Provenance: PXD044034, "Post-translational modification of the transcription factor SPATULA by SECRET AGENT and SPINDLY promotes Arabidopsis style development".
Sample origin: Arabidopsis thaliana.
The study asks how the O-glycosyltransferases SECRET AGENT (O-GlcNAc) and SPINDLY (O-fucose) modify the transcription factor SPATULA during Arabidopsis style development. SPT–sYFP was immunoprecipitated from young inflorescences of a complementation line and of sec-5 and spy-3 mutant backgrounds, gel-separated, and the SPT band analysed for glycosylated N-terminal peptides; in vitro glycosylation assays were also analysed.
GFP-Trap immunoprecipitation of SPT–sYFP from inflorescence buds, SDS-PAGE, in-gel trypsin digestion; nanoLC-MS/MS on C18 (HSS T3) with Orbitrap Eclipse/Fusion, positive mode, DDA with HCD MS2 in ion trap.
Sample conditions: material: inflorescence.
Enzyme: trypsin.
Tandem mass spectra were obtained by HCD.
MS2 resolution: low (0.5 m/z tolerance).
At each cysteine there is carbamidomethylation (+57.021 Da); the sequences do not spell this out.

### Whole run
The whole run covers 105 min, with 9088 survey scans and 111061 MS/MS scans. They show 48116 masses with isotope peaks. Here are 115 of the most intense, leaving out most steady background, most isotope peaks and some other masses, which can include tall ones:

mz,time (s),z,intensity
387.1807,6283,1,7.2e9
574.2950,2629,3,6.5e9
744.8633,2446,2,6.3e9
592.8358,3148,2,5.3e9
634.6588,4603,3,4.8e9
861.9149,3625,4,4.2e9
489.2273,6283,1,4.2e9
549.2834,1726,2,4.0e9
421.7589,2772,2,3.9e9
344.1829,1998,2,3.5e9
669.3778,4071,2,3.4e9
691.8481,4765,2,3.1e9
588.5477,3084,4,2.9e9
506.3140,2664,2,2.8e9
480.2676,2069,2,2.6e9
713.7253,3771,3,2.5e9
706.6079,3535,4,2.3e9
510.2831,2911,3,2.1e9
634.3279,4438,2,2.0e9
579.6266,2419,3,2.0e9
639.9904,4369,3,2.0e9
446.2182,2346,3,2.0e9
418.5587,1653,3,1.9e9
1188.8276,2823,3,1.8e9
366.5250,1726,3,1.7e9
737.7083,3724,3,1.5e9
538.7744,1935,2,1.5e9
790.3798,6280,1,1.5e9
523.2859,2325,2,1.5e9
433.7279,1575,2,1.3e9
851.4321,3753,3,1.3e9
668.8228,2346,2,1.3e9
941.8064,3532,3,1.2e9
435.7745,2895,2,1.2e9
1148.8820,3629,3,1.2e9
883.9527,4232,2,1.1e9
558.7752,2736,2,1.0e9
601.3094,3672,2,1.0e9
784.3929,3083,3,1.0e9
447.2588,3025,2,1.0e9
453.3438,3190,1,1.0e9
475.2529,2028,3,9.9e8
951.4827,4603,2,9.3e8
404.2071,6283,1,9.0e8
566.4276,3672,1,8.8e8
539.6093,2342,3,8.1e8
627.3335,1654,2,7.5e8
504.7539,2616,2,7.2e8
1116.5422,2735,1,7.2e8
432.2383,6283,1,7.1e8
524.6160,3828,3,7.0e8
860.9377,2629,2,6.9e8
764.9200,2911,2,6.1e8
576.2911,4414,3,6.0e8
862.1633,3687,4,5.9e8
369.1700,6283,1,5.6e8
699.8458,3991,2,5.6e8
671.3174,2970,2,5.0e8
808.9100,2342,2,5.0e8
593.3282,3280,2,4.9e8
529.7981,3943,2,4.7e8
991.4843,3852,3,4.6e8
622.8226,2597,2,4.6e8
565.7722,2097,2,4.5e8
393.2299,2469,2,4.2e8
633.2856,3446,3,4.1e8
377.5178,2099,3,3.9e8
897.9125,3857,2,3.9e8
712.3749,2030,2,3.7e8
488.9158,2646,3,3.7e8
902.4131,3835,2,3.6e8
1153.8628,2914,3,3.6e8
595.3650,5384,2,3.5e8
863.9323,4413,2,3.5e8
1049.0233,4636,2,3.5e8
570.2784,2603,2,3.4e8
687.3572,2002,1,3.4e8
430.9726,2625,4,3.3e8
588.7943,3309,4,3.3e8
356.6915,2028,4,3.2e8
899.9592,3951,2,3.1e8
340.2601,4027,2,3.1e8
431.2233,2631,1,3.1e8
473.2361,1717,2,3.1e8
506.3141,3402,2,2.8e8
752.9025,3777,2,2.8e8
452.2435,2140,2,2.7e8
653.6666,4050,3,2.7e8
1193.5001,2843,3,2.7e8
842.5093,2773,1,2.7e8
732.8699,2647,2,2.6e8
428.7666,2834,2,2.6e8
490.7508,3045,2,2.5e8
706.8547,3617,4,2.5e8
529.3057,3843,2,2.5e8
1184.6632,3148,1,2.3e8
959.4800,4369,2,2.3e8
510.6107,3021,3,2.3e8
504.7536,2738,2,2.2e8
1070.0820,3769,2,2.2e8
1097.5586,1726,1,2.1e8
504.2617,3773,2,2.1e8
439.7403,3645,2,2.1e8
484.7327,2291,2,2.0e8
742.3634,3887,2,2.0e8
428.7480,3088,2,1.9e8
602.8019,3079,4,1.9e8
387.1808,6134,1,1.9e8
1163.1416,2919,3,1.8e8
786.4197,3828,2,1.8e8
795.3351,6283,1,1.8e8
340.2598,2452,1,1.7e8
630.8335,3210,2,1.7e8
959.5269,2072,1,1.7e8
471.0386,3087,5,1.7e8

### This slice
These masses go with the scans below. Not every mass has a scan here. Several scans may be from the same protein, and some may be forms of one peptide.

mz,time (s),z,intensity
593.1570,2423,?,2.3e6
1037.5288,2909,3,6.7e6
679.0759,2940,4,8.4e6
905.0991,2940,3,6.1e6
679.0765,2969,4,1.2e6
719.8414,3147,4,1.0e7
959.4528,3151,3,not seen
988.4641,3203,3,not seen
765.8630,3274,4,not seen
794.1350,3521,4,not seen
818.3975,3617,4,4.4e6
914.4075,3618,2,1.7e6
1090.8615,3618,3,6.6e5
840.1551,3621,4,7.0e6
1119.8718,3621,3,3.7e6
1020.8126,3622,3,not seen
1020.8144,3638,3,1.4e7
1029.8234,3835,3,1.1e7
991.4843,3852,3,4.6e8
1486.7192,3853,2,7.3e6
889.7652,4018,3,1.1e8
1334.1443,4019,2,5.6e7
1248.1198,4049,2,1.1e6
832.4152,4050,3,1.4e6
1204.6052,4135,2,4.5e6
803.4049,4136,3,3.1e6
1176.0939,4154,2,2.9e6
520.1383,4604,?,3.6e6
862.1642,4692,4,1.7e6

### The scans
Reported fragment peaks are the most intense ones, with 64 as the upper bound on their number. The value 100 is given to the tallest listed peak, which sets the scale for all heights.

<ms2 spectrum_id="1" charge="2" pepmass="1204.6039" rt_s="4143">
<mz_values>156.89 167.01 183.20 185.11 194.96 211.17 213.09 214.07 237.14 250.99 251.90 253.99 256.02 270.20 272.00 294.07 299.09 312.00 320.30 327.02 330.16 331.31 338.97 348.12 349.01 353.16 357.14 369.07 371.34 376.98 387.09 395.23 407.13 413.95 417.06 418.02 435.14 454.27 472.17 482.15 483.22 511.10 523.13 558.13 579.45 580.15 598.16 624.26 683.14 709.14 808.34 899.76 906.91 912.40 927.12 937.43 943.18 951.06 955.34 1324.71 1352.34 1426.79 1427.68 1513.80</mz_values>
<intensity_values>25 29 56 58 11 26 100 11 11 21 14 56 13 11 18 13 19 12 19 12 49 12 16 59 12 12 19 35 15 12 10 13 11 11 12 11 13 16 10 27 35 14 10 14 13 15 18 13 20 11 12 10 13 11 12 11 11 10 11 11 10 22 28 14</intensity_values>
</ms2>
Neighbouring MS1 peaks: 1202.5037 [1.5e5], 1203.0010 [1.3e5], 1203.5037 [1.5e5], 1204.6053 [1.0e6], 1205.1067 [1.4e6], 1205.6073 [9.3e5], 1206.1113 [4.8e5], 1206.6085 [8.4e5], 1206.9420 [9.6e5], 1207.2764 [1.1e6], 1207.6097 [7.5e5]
Top candidate: SSPLPSYYSPATTTTTASLIGVHG (confidence 0.90)
Peaks accounted for: 213.09: y2, 253.99: b3-H2O, 369.07: y4, 482.15: y5 or b5, 156.89: b2-H2O, 1426.79: y15, 357.14: a4, 272.00: b3, 1513.80: y16, 294.07: y3-H2O, 579.45: y12++, 312.00: y3, 937.43: y10-H2O, 955.34: y10, 194.96: y2-H2O

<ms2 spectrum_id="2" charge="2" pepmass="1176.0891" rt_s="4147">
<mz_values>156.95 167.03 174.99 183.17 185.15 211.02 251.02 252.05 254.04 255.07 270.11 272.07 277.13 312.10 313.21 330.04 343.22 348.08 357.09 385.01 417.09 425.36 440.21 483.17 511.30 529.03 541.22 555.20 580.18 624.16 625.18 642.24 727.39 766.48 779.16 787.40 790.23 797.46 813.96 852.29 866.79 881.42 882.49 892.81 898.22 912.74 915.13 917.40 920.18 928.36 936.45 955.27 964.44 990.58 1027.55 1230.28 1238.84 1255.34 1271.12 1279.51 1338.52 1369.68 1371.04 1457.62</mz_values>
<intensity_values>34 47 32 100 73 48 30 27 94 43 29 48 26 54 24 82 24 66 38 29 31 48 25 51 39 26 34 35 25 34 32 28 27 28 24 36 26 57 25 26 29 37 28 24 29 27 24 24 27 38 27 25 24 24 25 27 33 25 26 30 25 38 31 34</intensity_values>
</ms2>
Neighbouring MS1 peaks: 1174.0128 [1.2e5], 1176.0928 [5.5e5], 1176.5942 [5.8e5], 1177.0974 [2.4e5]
Against scan 1, this peptide measures about 57.03 Da lighter. Recurring here: scan 1's b3. Moved by the same mass: scan 1's y4 to 312.10 (y3 here), y15 to 1369.68 (y14 here).
Top candidate: SSPLPSYYSPATTTTTASLIGVH (confidence 0.90)
Peaks accounted for: 254.04: b3-H2O, 797.46: y8, 312.10: y3, 272.07: b3, 425.36: y4, 1369.68: y14, 156.95: b2-H2O, 541.22: a6, 174.99: b2, 385.01: b4, 964.44: b9-H2O

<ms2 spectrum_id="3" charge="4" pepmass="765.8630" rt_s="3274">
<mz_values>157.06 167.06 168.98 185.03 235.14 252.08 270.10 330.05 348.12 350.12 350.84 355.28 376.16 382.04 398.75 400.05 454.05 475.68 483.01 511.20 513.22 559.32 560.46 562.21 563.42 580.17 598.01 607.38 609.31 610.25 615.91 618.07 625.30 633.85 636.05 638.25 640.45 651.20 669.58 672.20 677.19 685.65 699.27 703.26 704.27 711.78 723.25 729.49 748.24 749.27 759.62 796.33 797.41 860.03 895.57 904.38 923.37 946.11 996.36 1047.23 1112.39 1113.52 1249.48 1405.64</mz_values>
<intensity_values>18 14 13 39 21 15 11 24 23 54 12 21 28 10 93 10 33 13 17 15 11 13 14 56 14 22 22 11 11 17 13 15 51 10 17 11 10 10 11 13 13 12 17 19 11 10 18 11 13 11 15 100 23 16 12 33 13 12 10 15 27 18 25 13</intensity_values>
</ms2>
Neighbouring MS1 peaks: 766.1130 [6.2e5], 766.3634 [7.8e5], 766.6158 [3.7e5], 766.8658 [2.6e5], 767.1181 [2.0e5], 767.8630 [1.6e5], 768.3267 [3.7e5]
Top candidate: PSYYSPATTTTTASLIGVHGSGDPHADNSR (confidence 0.99)
Peaks accounted for: 796.33: y7, 398.75: y7++, 562.21: y5, 350.12: y6++, 625.30: y12++, 185.03: b2, 376.16: y3, 1112.39: y11, 1249.48: y12, 330.05: b3-H2O, 348.12: b3, 797.41: y7 13C, 580.17: b5-H2O, 703.26: y14++, 1113.52: y11 13C, 157.06: a2 or y1-H2O, 699.27: y6, 860.03: y17++, 511.20: b4, 1047.23: y21++ or b21++, 167.06: b2-H2O, 677.19: b6-H2O, 1405.64: y14, 748.24: b7-H2O, 946.11: y19++, 895.57: y18++, 996.36: y20++

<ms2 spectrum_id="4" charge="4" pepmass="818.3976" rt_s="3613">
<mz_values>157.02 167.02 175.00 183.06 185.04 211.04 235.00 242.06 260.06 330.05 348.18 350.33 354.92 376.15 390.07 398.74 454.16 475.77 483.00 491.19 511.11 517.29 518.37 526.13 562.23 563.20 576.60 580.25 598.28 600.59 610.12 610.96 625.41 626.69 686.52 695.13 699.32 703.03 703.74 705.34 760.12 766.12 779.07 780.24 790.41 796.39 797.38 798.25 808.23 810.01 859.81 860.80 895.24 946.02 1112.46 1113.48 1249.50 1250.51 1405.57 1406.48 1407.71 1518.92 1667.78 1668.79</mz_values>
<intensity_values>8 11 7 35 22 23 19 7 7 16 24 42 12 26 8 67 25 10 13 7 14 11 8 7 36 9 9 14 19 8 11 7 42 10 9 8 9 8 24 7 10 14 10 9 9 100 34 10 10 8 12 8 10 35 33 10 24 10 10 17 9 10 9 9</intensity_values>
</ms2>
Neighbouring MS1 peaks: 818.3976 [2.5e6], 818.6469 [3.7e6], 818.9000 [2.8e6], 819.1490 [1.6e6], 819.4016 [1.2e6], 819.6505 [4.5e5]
Compared with scan 3, this peptide measures about 210.14 Da heavier. The peaks in common include scan 3's y11, y12, y12++, y14, y14++, y17++, y18++ and y19++.
Top candidate: PLPSYYSPATTTTTASLIGVHGSGDPHADNSR (confidence 0.99)
Peaks accounted for: 796.39: y7, 398.74: y7++, 625.41: y12++, 350.33: y6++, 562.23: y5, 946.02: y19++, 183.06: a2, 797.38: y7 13C, 1112.46: y11, 376.15: y3, 703.74: y14++, 1249.50: y12, 211.04: b2, 859.81: y17++, 895.24: y18++, 1405.57: y14, 1250.51: y12 13C, 1113.48: y11 13C, 699.32: y6, 790.41: b7-H2O, 563.20: y5 13C, 157.02: y1-H2O, 175.00: y1, 491.19: y4

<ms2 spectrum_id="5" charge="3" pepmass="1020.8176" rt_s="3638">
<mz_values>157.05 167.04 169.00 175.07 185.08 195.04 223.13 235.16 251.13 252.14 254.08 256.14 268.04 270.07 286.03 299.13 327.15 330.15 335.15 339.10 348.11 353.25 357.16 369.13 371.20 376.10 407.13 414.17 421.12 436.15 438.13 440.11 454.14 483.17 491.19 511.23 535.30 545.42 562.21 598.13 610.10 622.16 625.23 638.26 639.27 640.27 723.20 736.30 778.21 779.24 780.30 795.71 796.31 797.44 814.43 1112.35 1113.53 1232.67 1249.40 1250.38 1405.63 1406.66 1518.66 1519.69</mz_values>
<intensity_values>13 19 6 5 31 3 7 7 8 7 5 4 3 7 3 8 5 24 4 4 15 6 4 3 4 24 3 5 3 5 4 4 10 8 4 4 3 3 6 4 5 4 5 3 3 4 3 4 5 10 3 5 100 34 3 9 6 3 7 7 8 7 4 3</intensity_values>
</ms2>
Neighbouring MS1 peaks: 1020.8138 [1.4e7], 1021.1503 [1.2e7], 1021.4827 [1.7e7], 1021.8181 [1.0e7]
Same neutral mass as scan 3, in a different charge state, but 6 min later. Shared peaks include that scan's b3, b4, y3, y5, y7, y11, y12 and y14.
Top candidate: PSYYSPATTTTTASLIGVHGSGDPHADNSR (confidence 0.90)
Peaks accounted for: 796.31: y7, 797.44: y7 13C, 185.08: b2, 330.15: b3-H2O, 376.10: y3, 167.04: b2-H2O, 348.11: b3, 157.05: a2 or y1-H2O, 779.24: y7-NH3, 1112.35: y11, 1405.63: y14, 483.17: a4, 1406.66: y14 13C, 1249.40: y12, 562.21: y5, 1113.53: y11 13C, 175.07: y1, 491.19: y4, 1518.66: y15, 511.23: b4, 598.13: b5, 780.30: y7-NH3 13C, 1519.69: y15 13C

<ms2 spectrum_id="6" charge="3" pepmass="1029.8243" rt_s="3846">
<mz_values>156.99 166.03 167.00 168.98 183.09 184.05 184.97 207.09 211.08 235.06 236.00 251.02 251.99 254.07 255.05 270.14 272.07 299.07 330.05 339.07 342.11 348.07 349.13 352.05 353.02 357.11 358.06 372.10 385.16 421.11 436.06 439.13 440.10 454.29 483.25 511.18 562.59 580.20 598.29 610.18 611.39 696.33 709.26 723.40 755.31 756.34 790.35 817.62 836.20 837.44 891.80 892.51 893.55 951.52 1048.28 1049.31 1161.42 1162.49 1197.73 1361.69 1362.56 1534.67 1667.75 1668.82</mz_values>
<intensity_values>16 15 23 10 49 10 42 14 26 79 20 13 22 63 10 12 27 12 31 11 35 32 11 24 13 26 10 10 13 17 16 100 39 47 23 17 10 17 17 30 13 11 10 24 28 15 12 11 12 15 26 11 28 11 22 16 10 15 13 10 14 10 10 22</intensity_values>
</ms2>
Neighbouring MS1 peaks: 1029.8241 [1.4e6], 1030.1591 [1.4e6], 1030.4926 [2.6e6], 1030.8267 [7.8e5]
Against scan 2, this peptide measures about 736.29 Da heavier. The peaks in common include scan 2's b3 and b4. Moved by the same mass: scan 2's y3 to 1048.28 (y11 here), y4 to 1161.42 (y12 here).
Top candidate: SSPLPSYYSPATTTTTASLIGVHGSGDPHAD (confidence 0.90)
Peaks accounted for: 439.13: y4, 254.07: b3-H2O, 440.10: y4 13C, 342.11: y3, 755.31: y8, 272.07: b3, 1048.28: y11, 421.11: y4-H2O, 156.99: b2-H2O, 1049.31: y11 13C, 756.34: y8 13C, 385.16: b4, 1161.42: y12, 1361.69: y14

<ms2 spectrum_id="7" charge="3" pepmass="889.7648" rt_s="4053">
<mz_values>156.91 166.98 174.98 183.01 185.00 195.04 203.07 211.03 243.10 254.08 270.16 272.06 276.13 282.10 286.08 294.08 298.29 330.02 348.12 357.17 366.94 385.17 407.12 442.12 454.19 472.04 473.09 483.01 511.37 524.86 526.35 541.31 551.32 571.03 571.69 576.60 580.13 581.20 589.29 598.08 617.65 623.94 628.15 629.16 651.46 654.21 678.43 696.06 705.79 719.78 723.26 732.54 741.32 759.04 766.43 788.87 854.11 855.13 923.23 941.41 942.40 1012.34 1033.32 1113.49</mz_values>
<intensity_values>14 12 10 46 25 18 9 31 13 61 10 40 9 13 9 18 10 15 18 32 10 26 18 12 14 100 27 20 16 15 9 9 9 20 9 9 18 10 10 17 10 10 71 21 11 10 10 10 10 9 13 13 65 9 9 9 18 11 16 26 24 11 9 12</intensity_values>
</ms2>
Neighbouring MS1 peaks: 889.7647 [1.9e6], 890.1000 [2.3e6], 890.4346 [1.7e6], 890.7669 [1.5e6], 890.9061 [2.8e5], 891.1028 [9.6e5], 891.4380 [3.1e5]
Relative to scan 1, the neutral mass is about 259.08 Da heavier. The peaks in common include that scan's b3. Shifted by that mass: that scan's y2 to 472.04 (y5 here), y3 to 571.03 (y6 here), y4 to 628.15 (y7 here).
Top candidate: SSPLPSYYSPATTTTTASLIGVHGSGD (confidence 0.99)
Peaks accounted for: 472.04: y5, 628.15: y7, 741.32: y8, 254.08: b3-H2O, 272.06: b3, 357.17: a4, 473.09: y5 13C, 385.17: b4, 941.41: y10, 629.16: y7 13C, 571.03: y6, 723.26: y8-H2O, 1113.49: y12, 1012.34: y11, 174.98: b2, 286.08: y6++

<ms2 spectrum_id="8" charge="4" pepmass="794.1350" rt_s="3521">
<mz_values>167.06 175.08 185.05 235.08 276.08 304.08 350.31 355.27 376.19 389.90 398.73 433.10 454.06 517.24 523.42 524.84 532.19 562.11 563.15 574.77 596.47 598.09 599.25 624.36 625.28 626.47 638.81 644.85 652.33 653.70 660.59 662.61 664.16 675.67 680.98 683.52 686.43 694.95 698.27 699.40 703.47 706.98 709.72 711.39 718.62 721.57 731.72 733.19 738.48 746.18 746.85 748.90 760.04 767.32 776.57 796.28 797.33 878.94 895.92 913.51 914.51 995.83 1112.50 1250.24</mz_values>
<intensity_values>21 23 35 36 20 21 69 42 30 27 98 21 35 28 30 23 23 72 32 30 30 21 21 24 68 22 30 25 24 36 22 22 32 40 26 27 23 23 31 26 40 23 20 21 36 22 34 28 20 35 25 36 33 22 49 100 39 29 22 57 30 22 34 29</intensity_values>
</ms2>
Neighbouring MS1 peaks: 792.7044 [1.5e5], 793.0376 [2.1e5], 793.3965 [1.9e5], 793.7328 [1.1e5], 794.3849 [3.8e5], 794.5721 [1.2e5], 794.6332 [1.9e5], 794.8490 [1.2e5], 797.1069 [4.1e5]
Against scan 4, the neutral mass is about 97.05 Da lighter. Recurring here: scan 4's y1, y3, y5, y6++, y7, y7++, y11 and y14++.
Top candidate: LPSYYSPATTTTTASLIGVHGSGDPHADNSR (confidence 0.99)
Peaks accounted for: 796.28: y7, 398.73: y7++, 562.11: y5, 350.31: y6++, 913.51: b18++, 703.47: y14++, 797.33: y7 13C, 1112.50: y11, 760.04: y15++, 563.15: y5 13C, 376.19: y3, 624.36: b5, 175.08: y1, 895.92: y18++, 433.10: a4, 711.39: b6

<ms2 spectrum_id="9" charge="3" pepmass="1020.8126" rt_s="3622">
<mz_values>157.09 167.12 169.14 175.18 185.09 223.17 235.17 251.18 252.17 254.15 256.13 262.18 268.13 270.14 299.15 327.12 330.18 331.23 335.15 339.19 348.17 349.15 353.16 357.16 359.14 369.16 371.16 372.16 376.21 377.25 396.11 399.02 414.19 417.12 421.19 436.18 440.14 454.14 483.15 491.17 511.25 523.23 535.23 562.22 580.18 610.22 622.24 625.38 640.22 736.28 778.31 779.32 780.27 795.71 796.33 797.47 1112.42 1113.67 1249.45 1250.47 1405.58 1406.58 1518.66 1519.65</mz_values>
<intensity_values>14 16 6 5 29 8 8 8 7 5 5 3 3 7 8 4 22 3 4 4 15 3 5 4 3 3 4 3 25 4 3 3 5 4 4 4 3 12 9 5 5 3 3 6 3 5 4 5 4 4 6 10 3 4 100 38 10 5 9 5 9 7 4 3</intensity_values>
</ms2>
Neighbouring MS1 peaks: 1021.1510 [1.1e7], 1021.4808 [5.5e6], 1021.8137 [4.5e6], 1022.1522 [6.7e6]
Same neutral mass as scan 3, in a different charge state, but 6 min later. The peaks in common include that scan's b3, b4, y3, y5, y7, y11, y12 and y14.
Top candidate: PSYYSPATTTTTASLIGVHGSGDPHADNSR (confidence 0.90)
Peaks accounted for: 796.33: y7, 797.47: y7 13C, 185.09: b2, 376.21: y3, 330.18: b3-H2O, 167.12: b2-H2O, 348.17: b3, 157.09: a2 or y1-H2O, 779.32: y7-NH3, 1112.42: y11, 1249.45: y12, 1405.58: y14, 483.15: a4, 1406.58: y14 13C, 562.22: y5, 778.31: y7-H2O, 491.17: y4, 511.25: b4, 175.18: y1, 1250.47: y12 13C, 1518.66: y15, 377.25: y3 13C, 359.14: y3-NH3, 1519.65: y15 13C, 780.27: y7-NH3 13C, 262.18: y2, 580.18: b5-H2O

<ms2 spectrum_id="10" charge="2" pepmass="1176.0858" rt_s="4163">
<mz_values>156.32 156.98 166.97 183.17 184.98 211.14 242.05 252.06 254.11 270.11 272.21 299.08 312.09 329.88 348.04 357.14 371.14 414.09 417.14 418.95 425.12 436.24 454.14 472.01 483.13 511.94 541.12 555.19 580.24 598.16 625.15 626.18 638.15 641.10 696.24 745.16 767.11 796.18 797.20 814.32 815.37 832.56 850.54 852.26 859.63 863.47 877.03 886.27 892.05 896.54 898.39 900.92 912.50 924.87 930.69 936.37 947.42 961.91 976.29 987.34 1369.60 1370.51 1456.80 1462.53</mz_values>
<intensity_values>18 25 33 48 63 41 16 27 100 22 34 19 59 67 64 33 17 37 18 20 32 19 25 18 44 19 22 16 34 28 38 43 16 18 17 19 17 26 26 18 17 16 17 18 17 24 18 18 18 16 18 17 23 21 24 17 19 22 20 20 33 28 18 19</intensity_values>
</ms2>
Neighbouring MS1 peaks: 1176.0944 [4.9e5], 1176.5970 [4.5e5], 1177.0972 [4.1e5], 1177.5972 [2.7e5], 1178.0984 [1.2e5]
Same precursor as scan 2 and at about the same time. The peaks in common include that scan's b3, y3, y4 and y14.
Top candidate: SSPLPSYYSPATTTTTASLIGVH (confidence 0.90)
Peaks accounted for: 254.11: b3-H2O, 312.09: y3, 625.15: y6, 272.21: b3, 1369.60: y14, 357.14: a4, 425.12: y4, 1370.51: y14 13C, 156.98: b2-H2O, 454.14: a5, 541.12: a6, 898.39: y9, 892.05: y17++, 1456.80: y15, 696.24: y7

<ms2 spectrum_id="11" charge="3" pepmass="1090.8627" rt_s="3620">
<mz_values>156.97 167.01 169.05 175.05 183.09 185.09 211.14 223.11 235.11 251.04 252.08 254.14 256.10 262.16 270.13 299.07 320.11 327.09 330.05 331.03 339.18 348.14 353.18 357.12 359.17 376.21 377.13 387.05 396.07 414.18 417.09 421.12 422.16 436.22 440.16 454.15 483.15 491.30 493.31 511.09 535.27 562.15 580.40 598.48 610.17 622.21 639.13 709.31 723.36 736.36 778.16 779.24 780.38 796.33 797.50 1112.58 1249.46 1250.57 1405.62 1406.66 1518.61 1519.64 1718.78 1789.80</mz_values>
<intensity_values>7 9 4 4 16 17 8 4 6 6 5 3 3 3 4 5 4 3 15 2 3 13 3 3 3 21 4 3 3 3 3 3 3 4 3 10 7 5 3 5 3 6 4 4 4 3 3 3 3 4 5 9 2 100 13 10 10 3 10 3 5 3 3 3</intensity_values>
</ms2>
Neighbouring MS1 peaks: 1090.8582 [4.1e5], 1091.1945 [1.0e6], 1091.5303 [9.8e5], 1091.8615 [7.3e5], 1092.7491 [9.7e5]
The same neutral mass as scan 4, in a different charge state and at about the same time. The peaks in common include scan 4's y1, y3, y4, y5, y7, y11, y12 and y14.
Top candidate: PLPSYYSPATTTTTASLIGVHGSGDPHADNSR (confidence 0.90)
Peaks accounted for: 796.33: y7, 376.21: y3, 183.09: a2, 797.50: y7 13C, 1112.58: y11, 1405.62: y14, 1249.46: y12, 779.24: y7-NH3, 211.14: b2, 562.15: y5, 491.30: y4, 1518.61: y15, 175.05: y1, 1250.57: y12 13C, 359.17: y3-NH3, 262.16: y2, 1406.66: y14 13C, 1519.64: y15 13C, 1789.80: y18, 1718.78: y17, 780.38: y7-NH3 13C

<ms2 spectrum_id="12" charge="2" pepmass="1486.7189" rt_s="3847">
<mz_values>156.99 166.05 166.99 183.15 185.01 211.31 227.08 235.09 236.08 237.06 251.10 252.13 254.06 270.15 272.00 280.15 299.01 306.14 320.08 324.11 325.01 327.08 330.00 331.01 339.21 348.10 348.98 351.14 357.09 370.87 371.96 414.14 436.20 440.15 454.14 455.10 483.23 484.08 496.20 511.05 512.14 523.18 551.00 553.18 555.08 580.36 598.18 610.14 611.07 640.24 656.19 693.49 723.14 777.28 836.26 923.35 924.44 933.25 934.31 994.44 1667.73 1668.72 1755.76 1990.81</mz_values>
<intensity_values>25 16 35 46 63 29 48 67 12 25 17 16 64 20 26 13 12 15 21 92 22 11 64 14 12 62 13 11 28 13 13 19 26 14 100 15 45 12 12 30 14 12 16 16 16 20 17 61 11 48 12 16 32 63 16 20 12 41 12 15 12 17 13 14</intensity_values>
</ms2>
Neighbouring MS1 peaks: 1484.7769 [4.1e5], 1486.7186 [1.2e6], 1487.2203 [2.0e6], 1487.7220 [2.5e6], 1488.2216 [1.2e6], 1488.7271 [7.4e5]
Against scan 6, the neutral mass is about 115.03 Da lighter. The peaks in common include scan 6's b3. Shifted by that mass: scan 6's y3 to 227.08 (y2 here), y4 to 324.11 (y3 here), y8 to 640.24 (y7 here), y11 to 933.25 (y10 here).
Top candidate: SSPLPSYYSPATTTTTASLIGVHGSGDPHA (confidence 0.90)
Peaks accounted for: 454.14: a5, 324.11: y3, 254.06: b3-H2O, 777.28: y8, 227.08: y2, 640.24: y7, 933.25: y10, 357.09: a4, 272.00: b3, 156.99: b2-H2O, 306.14: y3-H2O, 1990.81: y21, 934.31: y10 13C, 496.20: y5

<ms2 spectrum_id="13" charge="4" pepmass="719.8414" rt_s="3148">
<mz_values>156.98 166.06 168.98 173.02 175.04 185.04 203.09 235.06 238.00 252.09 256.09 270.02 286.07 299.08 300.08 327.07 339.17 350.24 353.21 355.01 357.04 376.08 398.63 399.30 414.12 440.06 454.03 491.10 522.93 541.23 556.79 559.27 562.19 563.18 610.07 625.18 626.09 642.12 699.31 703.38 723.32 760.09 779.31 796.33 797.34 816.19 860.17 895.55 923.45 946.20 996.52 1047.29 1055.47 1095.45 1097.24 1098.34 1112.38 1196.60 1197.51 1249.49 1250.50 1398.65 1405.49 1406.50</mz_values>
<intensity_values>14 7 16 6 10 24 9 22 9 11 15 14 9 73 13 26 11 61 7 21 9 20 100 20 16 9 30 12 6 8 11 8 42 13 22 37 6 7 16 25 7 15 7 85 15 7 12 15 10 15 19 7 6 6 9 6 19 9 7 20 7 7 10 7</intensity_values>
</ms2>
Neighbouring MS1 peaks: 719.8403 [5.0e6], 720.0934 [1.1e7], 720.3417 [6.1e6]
Relative to scan 9, the neutral mass is about 184.08 Da lighter. The peaks in common include that scan's y1, y3, y4, y5, y7, y11, y12 and y14. Moved by the same mass: scan 9's b4 to 327.07 (b2 here).
Top candidate: YYSPATTTTTASLIGVHGSGDPHADNSR (confidence 0.99)
Peaks accounted for: 398.63: y7++, 796.33: y7, 299.08: a2, 350.24: y6++, 562.19: y5, 625.18: y12++, 327.07: b2, 703.38: y14++, 1249.49: y12, 376.08: y3, 1112.38: y11, 996.52: y20++, 414.12: b3, 699.31: y6, 760.09: y15++, 797.34: y7 13C, 946.20: y19++ or b19-H2O++, 256.09: b4++, 895.55: y18++, 156.98: y1-H2O, 563.18: y5 13C, 491.10: y4, 860.17: y17++, 556.79: y11++, 1405.49: y14, 175.04: y1, 1406.50: y14 13C, 779.31: y7-NH3, 1047.29: y21++, 1250.50: y12 13C, 1095.45: y11-NH3, 1055.47: y10

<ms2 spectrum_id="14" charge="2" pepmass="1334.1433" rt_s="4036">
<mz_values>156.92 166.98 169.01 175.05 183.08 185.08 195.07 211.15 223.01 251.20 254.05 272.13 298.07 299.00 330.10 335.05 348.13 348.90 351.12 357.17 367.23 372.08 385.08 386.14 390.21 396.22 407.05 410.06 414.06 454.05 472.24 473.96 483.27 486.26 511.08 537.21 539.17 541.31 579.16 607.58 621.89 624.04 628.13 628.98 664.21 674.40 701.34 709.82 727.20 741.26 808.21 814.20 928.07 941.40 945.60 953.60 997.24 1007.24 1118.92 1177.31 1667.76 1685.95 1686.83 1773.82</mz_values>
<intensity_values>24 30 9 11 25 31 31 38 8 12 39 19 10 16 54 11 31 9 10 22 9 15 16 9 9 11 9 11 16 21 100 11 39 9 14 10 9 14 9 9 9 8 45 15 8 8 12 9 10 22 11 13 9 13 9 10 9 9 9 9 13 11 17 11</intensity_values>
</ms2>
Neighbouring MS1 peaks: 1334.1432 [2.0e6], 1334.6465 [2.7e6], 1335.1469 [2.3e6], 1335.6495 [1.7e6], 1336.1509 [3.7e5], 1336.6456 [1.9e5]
The same neutral mass as scan 7, at another charge and at about the same time. The peaks in common include scan 7's b2, b3, b4, y5, y7, y8 and y10.
Top candidate: SSPLPSYYSPATTTTTASLIGVHGSGD (confidence 0.90)
Peaks accounted for: 472.24: y5, 628.13: y7, 254.05: b3-H2O, 156.92: b2-H2O, 741.26: y8, 357.17: a4, 454.05: y5-H2O or a5, 272.13: b3, 385.08: b4, 628.98: y7 13C, 541.31: a6, 941.40: y10, 1667.76: y18-H2O, 335.05: y4, 175.05: b2, 1685.95: y18, 367.23: b4-H2O

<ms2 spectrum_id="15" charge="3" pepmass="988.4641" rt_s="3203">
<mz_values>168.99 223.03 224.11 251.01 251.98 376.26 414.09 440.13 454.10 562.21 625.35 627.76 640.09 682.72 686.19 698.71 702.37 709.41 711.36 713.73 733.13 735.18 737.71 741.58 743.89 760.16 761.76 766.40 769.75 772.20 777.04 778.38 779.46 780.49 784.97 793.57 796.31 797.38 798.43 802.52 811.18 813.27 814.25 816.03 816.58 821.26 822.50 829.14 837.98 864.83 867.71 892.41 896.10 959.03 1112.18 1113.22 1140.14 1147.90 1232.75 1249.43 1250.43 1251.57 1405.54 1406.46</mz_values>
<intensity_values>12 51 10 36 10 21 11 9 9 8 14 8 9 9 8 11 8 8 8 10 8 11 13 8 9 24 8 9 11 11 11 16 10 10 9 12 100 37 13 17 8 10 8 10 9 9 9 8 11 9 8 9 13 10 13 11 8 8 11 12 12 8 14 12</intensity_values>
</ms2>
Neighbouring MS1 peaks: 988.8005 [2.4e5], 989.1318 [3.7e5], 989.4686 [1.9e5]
Against scan 13, this peptide measures about 87.03 Da heavier. Recurring here: that scan's y3, y5, y7, y12 and y14. Moved by the same mass: that scan's b2 to 414.09 (b3 here).
Top candidate: SYYSPATTTTTASLIGVHGSGDPHADNSR (confidence 0.90)
Peaks accounted for: 796.31: y7, 223.03: a2, 797.38: y7 13C, 251.01: b2, 376.26: y3, 778.38: y7-H2O, 1405.54: y14, 1406.46: y14 13C, 1249.43: y12, 1250.43: y12 13C, 414.09: b3, 779.46: y7-H2O 13C, 816.58: y16++, 1147.90: y23++, 562.21: y5

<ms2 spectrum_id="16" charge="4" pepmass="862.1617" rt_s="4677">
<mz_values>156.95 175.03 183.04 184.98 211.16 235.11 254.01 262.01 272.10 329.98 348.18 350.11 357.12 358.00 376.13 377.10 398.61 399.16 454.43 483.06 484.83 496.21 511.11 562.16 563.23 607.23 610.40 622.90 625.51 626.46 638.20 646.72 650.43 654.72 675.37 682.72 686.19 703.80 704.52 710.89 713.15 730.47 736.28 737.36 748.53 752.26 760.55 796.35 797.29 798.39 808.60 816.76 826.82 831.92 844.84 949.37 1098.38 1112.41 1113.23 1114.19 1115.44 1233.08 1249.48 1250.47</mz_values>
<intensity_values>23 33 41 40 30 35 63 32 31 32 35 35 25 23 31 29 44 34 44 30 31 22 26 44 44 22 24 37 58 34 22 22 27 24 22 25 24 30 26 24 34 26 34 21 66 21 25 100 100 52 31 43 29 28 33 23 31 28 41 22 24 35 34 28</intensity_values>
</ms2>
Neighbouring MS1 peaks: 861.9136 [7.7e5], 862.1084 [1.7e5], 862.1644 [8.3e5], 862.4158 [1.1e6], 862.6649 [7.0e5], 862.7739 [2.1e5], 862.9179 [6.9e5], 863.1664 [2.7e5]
Compared with scan 12, this peptide measures about 473.19 Da heavier. The peaks in common include that scan's b3. Moved by the same mass: scan 12's y3 to 797.29 (y7 here), y8 to 1250.47 (y12 here).
Top candidate: SSPLPSYYSPATTTTTASLIGVHGSGDPHADN(deam)SR (confidence 0.60)
Peaks accounted for: 797.29: y7, 798.39: y7 13C, 563.23: y5, 1233.08: y25++, 399.16: y7++, 175.03: y1 or b2, 262.01: y2, 272.10: b3, 1098.38: b22++ or y22++, 703.80: y14++, 377.10: y3, 1250.47: y12, 357.12: a4, 156.95: b2-H2O or y1-H2O, 675.37: y13++

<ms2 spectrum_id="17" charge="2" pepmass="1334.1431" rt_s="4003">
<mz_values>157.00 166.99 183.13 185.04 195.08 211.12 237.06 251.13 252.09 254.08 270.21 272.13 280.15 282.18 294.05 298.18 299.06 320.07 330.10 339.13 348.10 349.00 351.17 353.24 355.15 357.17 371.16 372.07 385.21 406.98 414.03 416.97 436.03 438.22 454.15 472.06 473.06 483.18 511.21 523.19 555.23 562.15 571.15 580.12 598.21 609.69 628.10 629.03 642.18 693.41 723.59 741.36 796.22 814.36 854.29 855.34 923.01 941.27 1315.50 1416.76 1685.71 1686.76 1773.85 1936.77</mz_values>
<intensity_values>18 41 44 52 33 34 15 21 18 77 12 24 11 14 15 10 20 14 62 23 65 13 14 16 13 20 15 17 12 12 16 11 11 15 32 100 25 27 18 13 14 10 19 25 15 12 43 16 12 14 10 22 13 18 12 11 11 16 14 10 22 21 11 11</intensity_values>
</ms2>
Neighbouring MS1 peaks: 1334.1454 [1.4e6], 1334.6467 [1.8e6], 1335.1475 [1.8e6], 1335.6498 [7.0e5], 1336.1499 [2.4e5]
Same precursor as scan 14. Recurring here: that scan's b3, b4, y5, y7, y8, y10 and y18.
Top candidate: SSPLPSYYSPATTTTTASLIGVHGSGD (confidence 0.90)
Peaks accounted for: 472.06: y5, 254.08: b3-H2O, 628.10: y7, 454.15: a5 or y5-H2O, 473.06: y5 13C, 272.13: b3, 1685.71: y18, 741.36: y8, 1686.76: y18 13C, 357.17: a4, 571.15: y6, 157.00: b2-H2O, 629.03: y7 13C, 941.27: y10, 1315.50: y14, 385.21: b4, 854.29: y9, 1416.76: y15

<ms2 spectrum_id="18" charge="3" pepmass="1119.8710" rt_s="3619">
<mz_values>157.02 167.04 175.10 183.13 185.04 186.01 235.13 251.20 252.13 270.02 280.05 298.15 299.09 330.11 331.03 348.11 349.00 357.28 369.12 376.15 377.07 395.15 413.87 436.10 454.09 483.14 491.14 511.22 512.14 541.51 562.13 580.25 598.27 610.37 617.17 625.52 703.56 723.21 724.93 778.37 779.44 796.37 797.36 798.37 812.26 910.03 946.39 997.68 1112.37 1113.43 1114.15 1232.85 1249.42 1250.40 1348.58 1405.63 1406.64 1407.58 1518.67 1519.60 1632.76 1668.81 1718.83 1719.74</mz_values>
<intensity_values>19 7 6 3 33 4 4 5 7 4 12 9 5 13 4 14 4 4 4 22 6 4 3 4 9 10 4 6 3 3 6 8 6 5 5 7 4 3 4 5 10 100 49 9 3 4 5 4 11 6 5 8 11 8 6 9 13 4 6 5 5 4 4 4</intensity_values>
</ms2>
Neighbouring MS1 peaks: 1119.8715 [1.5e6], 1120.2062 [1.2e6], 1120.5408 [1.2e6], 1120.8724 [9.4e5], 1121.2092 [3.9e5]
Relative to scan 11, this peptide measures about 87.02 Da heavier. The peaks in common include scan 11's y4, y5, y7, y11, y12, y14, y15 and y17. Shifted by that mass: scan 11's b2 to 298.15 (b3 here).
Top candidate: SPLPSYYSPATTTTTASLIGVHGSGDPHADNSR (confidence 0.90)
Peaks accounted for: 796.37: y7, 797.36: y7 13C, 185.04: b2, 376.15: y3, 157.02: a2 or y1-H2O, 280.05: b3-H2O, 1112.37: y11, 1249.42: y12, 779.44: y7-NH3, 298.15: b3, 1405.63: y14, 1250.40: y12 13C, 167.04: b2-H2O, 562.13: y5, 1518.67: y15, 1113.43: y11 13C, 377.07: y3 13C, 175.10: y1, 1519.60: y15 13C, 946.39: y19++, 778.37: y7-H2O, 395.15: b4, 1718.83: y17, 491.14: y4, 1719.74: y17 13C

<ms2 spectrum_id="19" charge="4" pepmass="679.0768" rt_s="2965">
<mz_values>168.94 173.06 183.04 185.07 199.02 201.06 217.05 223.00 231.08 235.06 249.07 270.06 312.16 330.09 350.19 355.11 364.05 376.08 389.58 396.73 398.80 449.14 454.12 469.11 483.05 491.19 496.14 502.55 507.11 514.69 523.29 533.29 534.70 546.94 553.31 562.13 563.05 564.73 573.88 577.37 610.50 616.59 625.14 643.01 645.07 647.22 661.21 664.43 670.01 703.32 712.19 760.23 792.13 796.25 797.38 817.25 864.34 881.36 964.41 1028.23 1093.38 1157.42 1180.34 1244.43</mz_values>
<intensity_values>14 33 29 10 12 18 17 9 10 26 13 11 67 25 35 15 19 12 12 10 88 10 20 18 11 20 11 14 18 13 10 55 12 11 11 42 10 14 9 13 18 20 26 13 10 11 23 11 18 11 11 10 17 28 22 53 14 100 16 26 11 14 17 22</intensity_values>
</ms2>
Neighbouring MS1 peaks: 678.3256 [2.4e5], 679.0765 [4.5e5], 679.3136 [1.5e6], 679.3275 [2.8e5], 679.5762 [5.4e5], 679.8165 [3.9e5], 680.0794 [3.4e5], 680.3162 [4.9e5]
Compared with scan 13, the neutral mass is about 163.06 Da lighter. The peaks in common include scan 13's y3, y4, y5, y6++, y7, y7++ and y14++.
Top candidate: YSPATTTTTASLIGVHGSGDPHADNSR (confidence 0.90)
Peaks accounted for: 398.80: y7++, 562.13: y5, 350.19: y6++, 796.25: y7, 330.09: b3-H2O, 491.19: y4, 507.11: y15+++, 376.08: y3, 703.32: y14++, 563.05: y5 13C, 223.00: a2

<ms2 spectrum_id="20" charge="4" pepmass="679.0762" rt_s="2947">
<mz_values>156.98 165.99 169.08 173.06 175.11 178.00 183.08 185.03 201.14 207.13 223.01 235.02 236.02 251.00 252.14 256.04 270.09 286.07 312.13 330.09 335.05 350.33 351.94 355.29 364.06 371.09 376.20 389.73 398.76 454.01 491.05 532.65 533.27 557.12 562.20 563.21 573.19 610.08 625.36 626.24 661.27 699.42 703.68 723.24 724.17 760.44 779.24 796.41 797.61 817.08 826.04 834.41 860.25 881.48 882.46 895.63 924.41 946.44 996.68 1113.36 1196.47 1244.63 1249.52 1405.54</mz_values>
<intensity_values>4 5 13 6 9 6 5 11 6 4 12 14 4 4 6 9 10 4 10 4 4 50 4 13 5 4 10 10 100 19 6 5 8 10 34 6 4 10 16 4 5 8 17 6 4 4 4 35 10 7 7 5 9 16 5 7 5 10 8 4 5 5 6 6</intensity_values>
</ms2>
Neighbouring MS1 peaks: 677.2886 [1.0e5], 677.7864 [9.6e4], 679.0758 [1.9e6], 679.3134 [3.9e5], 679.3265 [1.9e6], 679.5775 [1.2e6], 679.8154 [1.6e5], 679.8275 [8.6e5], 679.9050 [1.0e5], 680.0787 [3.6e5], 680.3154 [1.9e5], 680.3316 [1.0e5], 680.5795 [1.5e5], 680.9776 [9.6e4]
The same precursor as scan 19 and at about the same time. Shared peaks include scan 19's y3, y5, y6++, y7, y7++ and y14++.
Top candidate: YSPATTTTTASLIGVHGSGDPHADNSR (confidence 0.99)
Peaks accounted for: 398.76: y7++, 350.33: y6++, 796.41: y7, 562.20: y5, 703.68: y14++, 376.20: y3, 946.44: y19++, 175.11: y1, 860.25: y17++, 699.42: y6, 996.68: y20++, 895.63: y18++, 563.21: y5 13C, 1249.52: y12, 1405.54: y14, 924.41: b9, 251.00: b2, 330.09: b3-H2O

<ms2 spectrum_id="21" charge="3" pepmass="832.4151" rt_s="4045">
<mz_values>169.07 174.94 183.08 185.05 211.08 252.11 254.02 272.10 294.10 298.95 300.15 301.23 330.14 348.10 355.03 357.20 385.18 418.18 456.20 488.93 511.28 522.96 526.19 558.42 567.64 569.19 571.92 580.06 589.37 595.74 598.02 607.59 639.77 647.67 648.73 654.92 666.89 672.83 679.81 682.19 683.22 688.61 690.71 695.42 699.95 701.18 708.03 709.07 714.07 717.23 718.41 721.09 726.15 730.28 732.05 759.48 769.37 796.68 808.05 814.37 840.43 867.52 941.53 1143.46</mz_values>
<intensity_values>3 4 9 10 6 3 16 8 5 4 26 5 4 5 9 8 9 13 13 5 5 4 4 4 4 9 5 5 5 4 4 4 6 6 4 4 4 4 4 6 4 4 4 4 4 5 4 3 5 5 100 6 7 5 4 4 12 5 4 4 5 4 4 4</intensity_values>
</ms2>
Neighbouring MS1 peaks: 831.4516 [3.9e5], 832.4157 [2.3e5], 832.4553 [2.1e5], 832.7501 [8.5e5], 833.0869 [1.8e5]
Compared with scan 1, the neutral mass is about 87.03 Da heavier. Shared peaks include that scan's b3. Moved by the same mass: that scan's y2 to 300.15 (y3 here), y4 to 456.20 (y5 here).
Top candidate: SSPLPSYYSPATTTTTASLIGVHGS (confidence 0.99)
Peaks accounted for: 718.41: b14-H2O++, 300.15: y3, 254.02: b3-H2O, 456.20: y5, 769.37: y8, 385.18: b4, 569.19: y6 or b6, 272.10: b3, 357.20: a4, 840.43: y9, 941.53: y10

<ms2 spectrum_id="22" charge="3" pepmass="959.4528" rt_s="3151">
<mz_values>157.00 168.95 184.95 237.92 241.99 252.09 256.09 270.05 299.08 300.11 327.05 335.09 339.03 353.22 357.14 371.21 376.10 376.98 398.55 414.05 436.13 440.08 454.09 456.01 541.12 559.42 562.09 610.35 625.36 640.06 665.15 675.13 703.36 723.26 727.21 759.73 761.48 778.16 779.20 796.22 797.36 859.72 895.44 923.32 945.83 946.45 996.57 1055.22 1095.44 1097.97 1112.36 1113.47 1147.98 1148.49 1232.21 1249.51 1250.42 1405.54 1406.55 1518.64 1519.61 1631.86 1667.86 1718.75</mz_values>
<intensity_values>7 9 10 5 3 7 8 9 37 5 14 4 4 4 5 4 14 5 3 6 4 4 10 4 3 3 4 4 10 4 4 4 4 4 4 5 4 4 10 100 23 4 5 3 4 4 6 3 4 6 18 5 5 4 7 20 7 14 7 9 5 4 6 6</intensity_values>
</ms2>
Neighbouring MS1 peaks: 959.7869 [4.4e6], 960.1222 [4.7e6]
Same neutral mass as scan 13, at another charge and at about the same time. The peaks in common include that scan's y7++, y11, y12, y12++, y14, y14++, y18++ and y20++.
Top candidate: YYSPATTTTTASLIGVHGSGDPHADNSR (confidence 0.99)
Peaks accounted for: 796.22: y7, 299.08: a2, 797.36: y7 13C, 1249.51: y12, 1112.36: y11, 327.05: b2, 1405.54: y14, 376.10: y3, 625.36: y12++, 779.20: y7-NH3, 1518.64: y15, 256.09: b4++, 1406.55: y14 13C, 1250.42: y12 13C, 1232.21: y25++, 157.00: y1-H2O, 414.05: b3, 996.57: y20++, 1097.97: y22++, 1718.75: y17, 895.44: y18++, 1519.61: y15 13C, 1147.98: y23++, 1113.47: y11 13C, 376.98: y3 13C, 562.09: y5, 1095.44: y11-NH3, 1631.86: y16, 703.36: y14++, 398.55: y7++

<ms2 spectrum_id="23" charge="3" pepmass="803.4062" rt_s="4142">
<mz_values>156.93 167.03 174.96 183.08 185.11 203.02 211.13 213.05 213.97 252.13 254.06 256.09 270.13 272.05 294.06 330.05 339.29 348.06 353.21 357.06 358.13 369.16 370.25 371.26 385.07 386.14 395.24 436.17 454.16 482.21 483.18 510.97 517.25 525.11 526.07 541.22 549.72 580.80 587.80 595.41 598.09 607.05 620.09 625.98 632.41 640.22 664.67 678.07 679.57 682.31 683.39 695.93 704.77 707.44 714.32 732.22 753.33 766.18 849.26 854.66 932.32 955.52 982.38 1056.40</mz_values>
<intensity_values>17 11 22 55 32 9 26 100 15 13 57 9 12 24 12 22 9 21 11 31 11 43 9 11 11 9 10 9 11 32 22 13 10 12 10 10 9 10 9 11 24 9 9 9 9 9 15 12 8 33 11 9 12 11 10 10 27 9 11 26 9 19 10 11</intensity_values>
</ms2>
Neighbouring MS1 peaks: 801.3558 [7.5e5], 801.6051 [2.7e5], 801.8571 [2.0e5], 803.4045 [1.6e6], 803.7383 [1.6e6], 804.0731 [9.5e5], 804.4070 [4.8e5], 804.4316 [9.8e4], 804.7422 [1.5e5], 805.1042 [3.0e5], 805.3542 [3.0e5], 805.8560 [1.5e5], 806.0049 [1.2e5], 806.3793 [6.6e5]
The same neutral mass as scan 1, at another charge and at about the same time. Recurring here: scan 1's b3, y2, y4 and y10.
Top candidate: SSPLPSYYSPATTTTTASLIGVHG (confidence 0.99)
Peaks accounted for: 213.05: y2, 254.06: b3-H2O, 369.16: y4, 682.31: y7, 185.11: y4++, 482.21: y5 or b5, 753.33: y8, 272.05: b3, 174.96: b2, 955.52: y10, 294.06: y3-H2O, 385.07: b4, 595.41: y6, 683.39: y7 13C, 1056.40: y11, 982.38: b9, 541.22: a6, 732.22: b7, 714.32: b7-H2O or y15++, 370.25: y4 13C

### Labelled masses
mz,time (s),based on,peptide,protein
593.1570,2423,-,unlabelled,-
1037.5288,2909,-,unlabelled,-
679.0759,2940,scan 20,YSPATTTTTASLIGVHGSGDPHADNSR,SPT
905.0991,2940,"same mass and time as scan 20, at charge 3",YSPATTTTTASLIGVHGSGDPHADNSR,SPT
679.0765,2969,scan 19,YSPATTTTTASLIGVHGSGDPHADNSR,SPT
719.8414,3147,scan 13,YYSPATTTTTASLIGVHGSGDPHADNSR,SPT
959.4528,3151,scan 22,YYSPATTTTTASLIGVHGSGDPHADNSR,SPT
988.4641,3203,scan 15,SYYSPATTTTTASLIGVHGSGDPHADNSR,SPT
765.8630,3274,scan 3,PSYYSPATTTTTASLIGVHGSGDPHADNSR,SPT
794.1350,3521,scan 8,LPSYYSPATTTTTASLIGVHGSGDPHADNSR,SPT
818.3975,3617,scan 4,PLPSYYSPATTTTTASLIGVHGSGDPHADNSR,SPT
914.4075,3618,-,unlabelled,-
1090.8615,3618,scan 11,PLPSYYSPATTTTTASLIGVHGSGDPHADNSR,SPT
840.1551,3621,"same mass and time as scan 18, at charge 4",SPLPSYYSPATTTTTASLIGVHGSGDPHADNSR,SPT
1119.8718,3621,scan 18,SPLPSYYSPATTTTTASLIGVHGSGDPHADNSR,SPT
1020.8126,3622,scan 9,PSYYSPATTTTTASLIGVHGSGDPHADNSR,SPT
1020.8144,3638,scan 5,PSYYSPATTTTTASLIGVHGSGDPHADNSR,SPT
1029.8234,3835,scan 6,SSPLPSYYSPATTTTTASLIGVHGSGDPHAD,SPT
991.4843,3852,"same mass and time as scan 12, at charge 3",SSPLPSYYSPATTTTTASLIGVHGSGDPHA,SPT
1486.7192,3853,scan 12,SSPLPSYYSPATTTTTASLIGVHGSGDPHA,SPT
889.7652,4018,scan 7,SSPLPSYYSPATTTTTASLIGVHGSGD,SPT
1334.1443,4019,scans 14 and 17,SSPLPSYYSPATTTTTASLIGVHGSGD,SPT
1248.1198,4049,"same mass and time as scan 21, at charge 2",SSPLPSYYSPATTTTTASLIGVHGS,SPT
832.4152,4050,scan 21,SSPLPSYYSPATTTTTASLIGVHGS,SPT
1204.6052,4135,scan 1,SSPLPSYYSPATTTTTASLIGVHG,SPT
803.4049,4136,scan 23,SSPLPSYYSPATTTTTASLIGVHG,SPT
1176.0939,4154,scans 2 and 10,SSPLPSYYSPATTTTTASLIGVH,SPT
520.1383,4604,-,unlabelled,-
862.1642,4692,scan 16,SSPLPSYYSPATTTTTASLIGVHGSGDPHADN(deam)SR (uncertain),"SPT, if the peptide is right"

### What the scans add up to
- Scans 1, 2, 3, 4, 5, 6, 7, 8, 9, 10, 11, 12, 13, 14, 15, 17, 18, 19, 20, 21, 22 and 23: 13 peptides of Transcription factor SPATULA (SPT, Q9FUA4). These scans cover residues 60-93 of its 373 residues. Scan 16 may belong here too.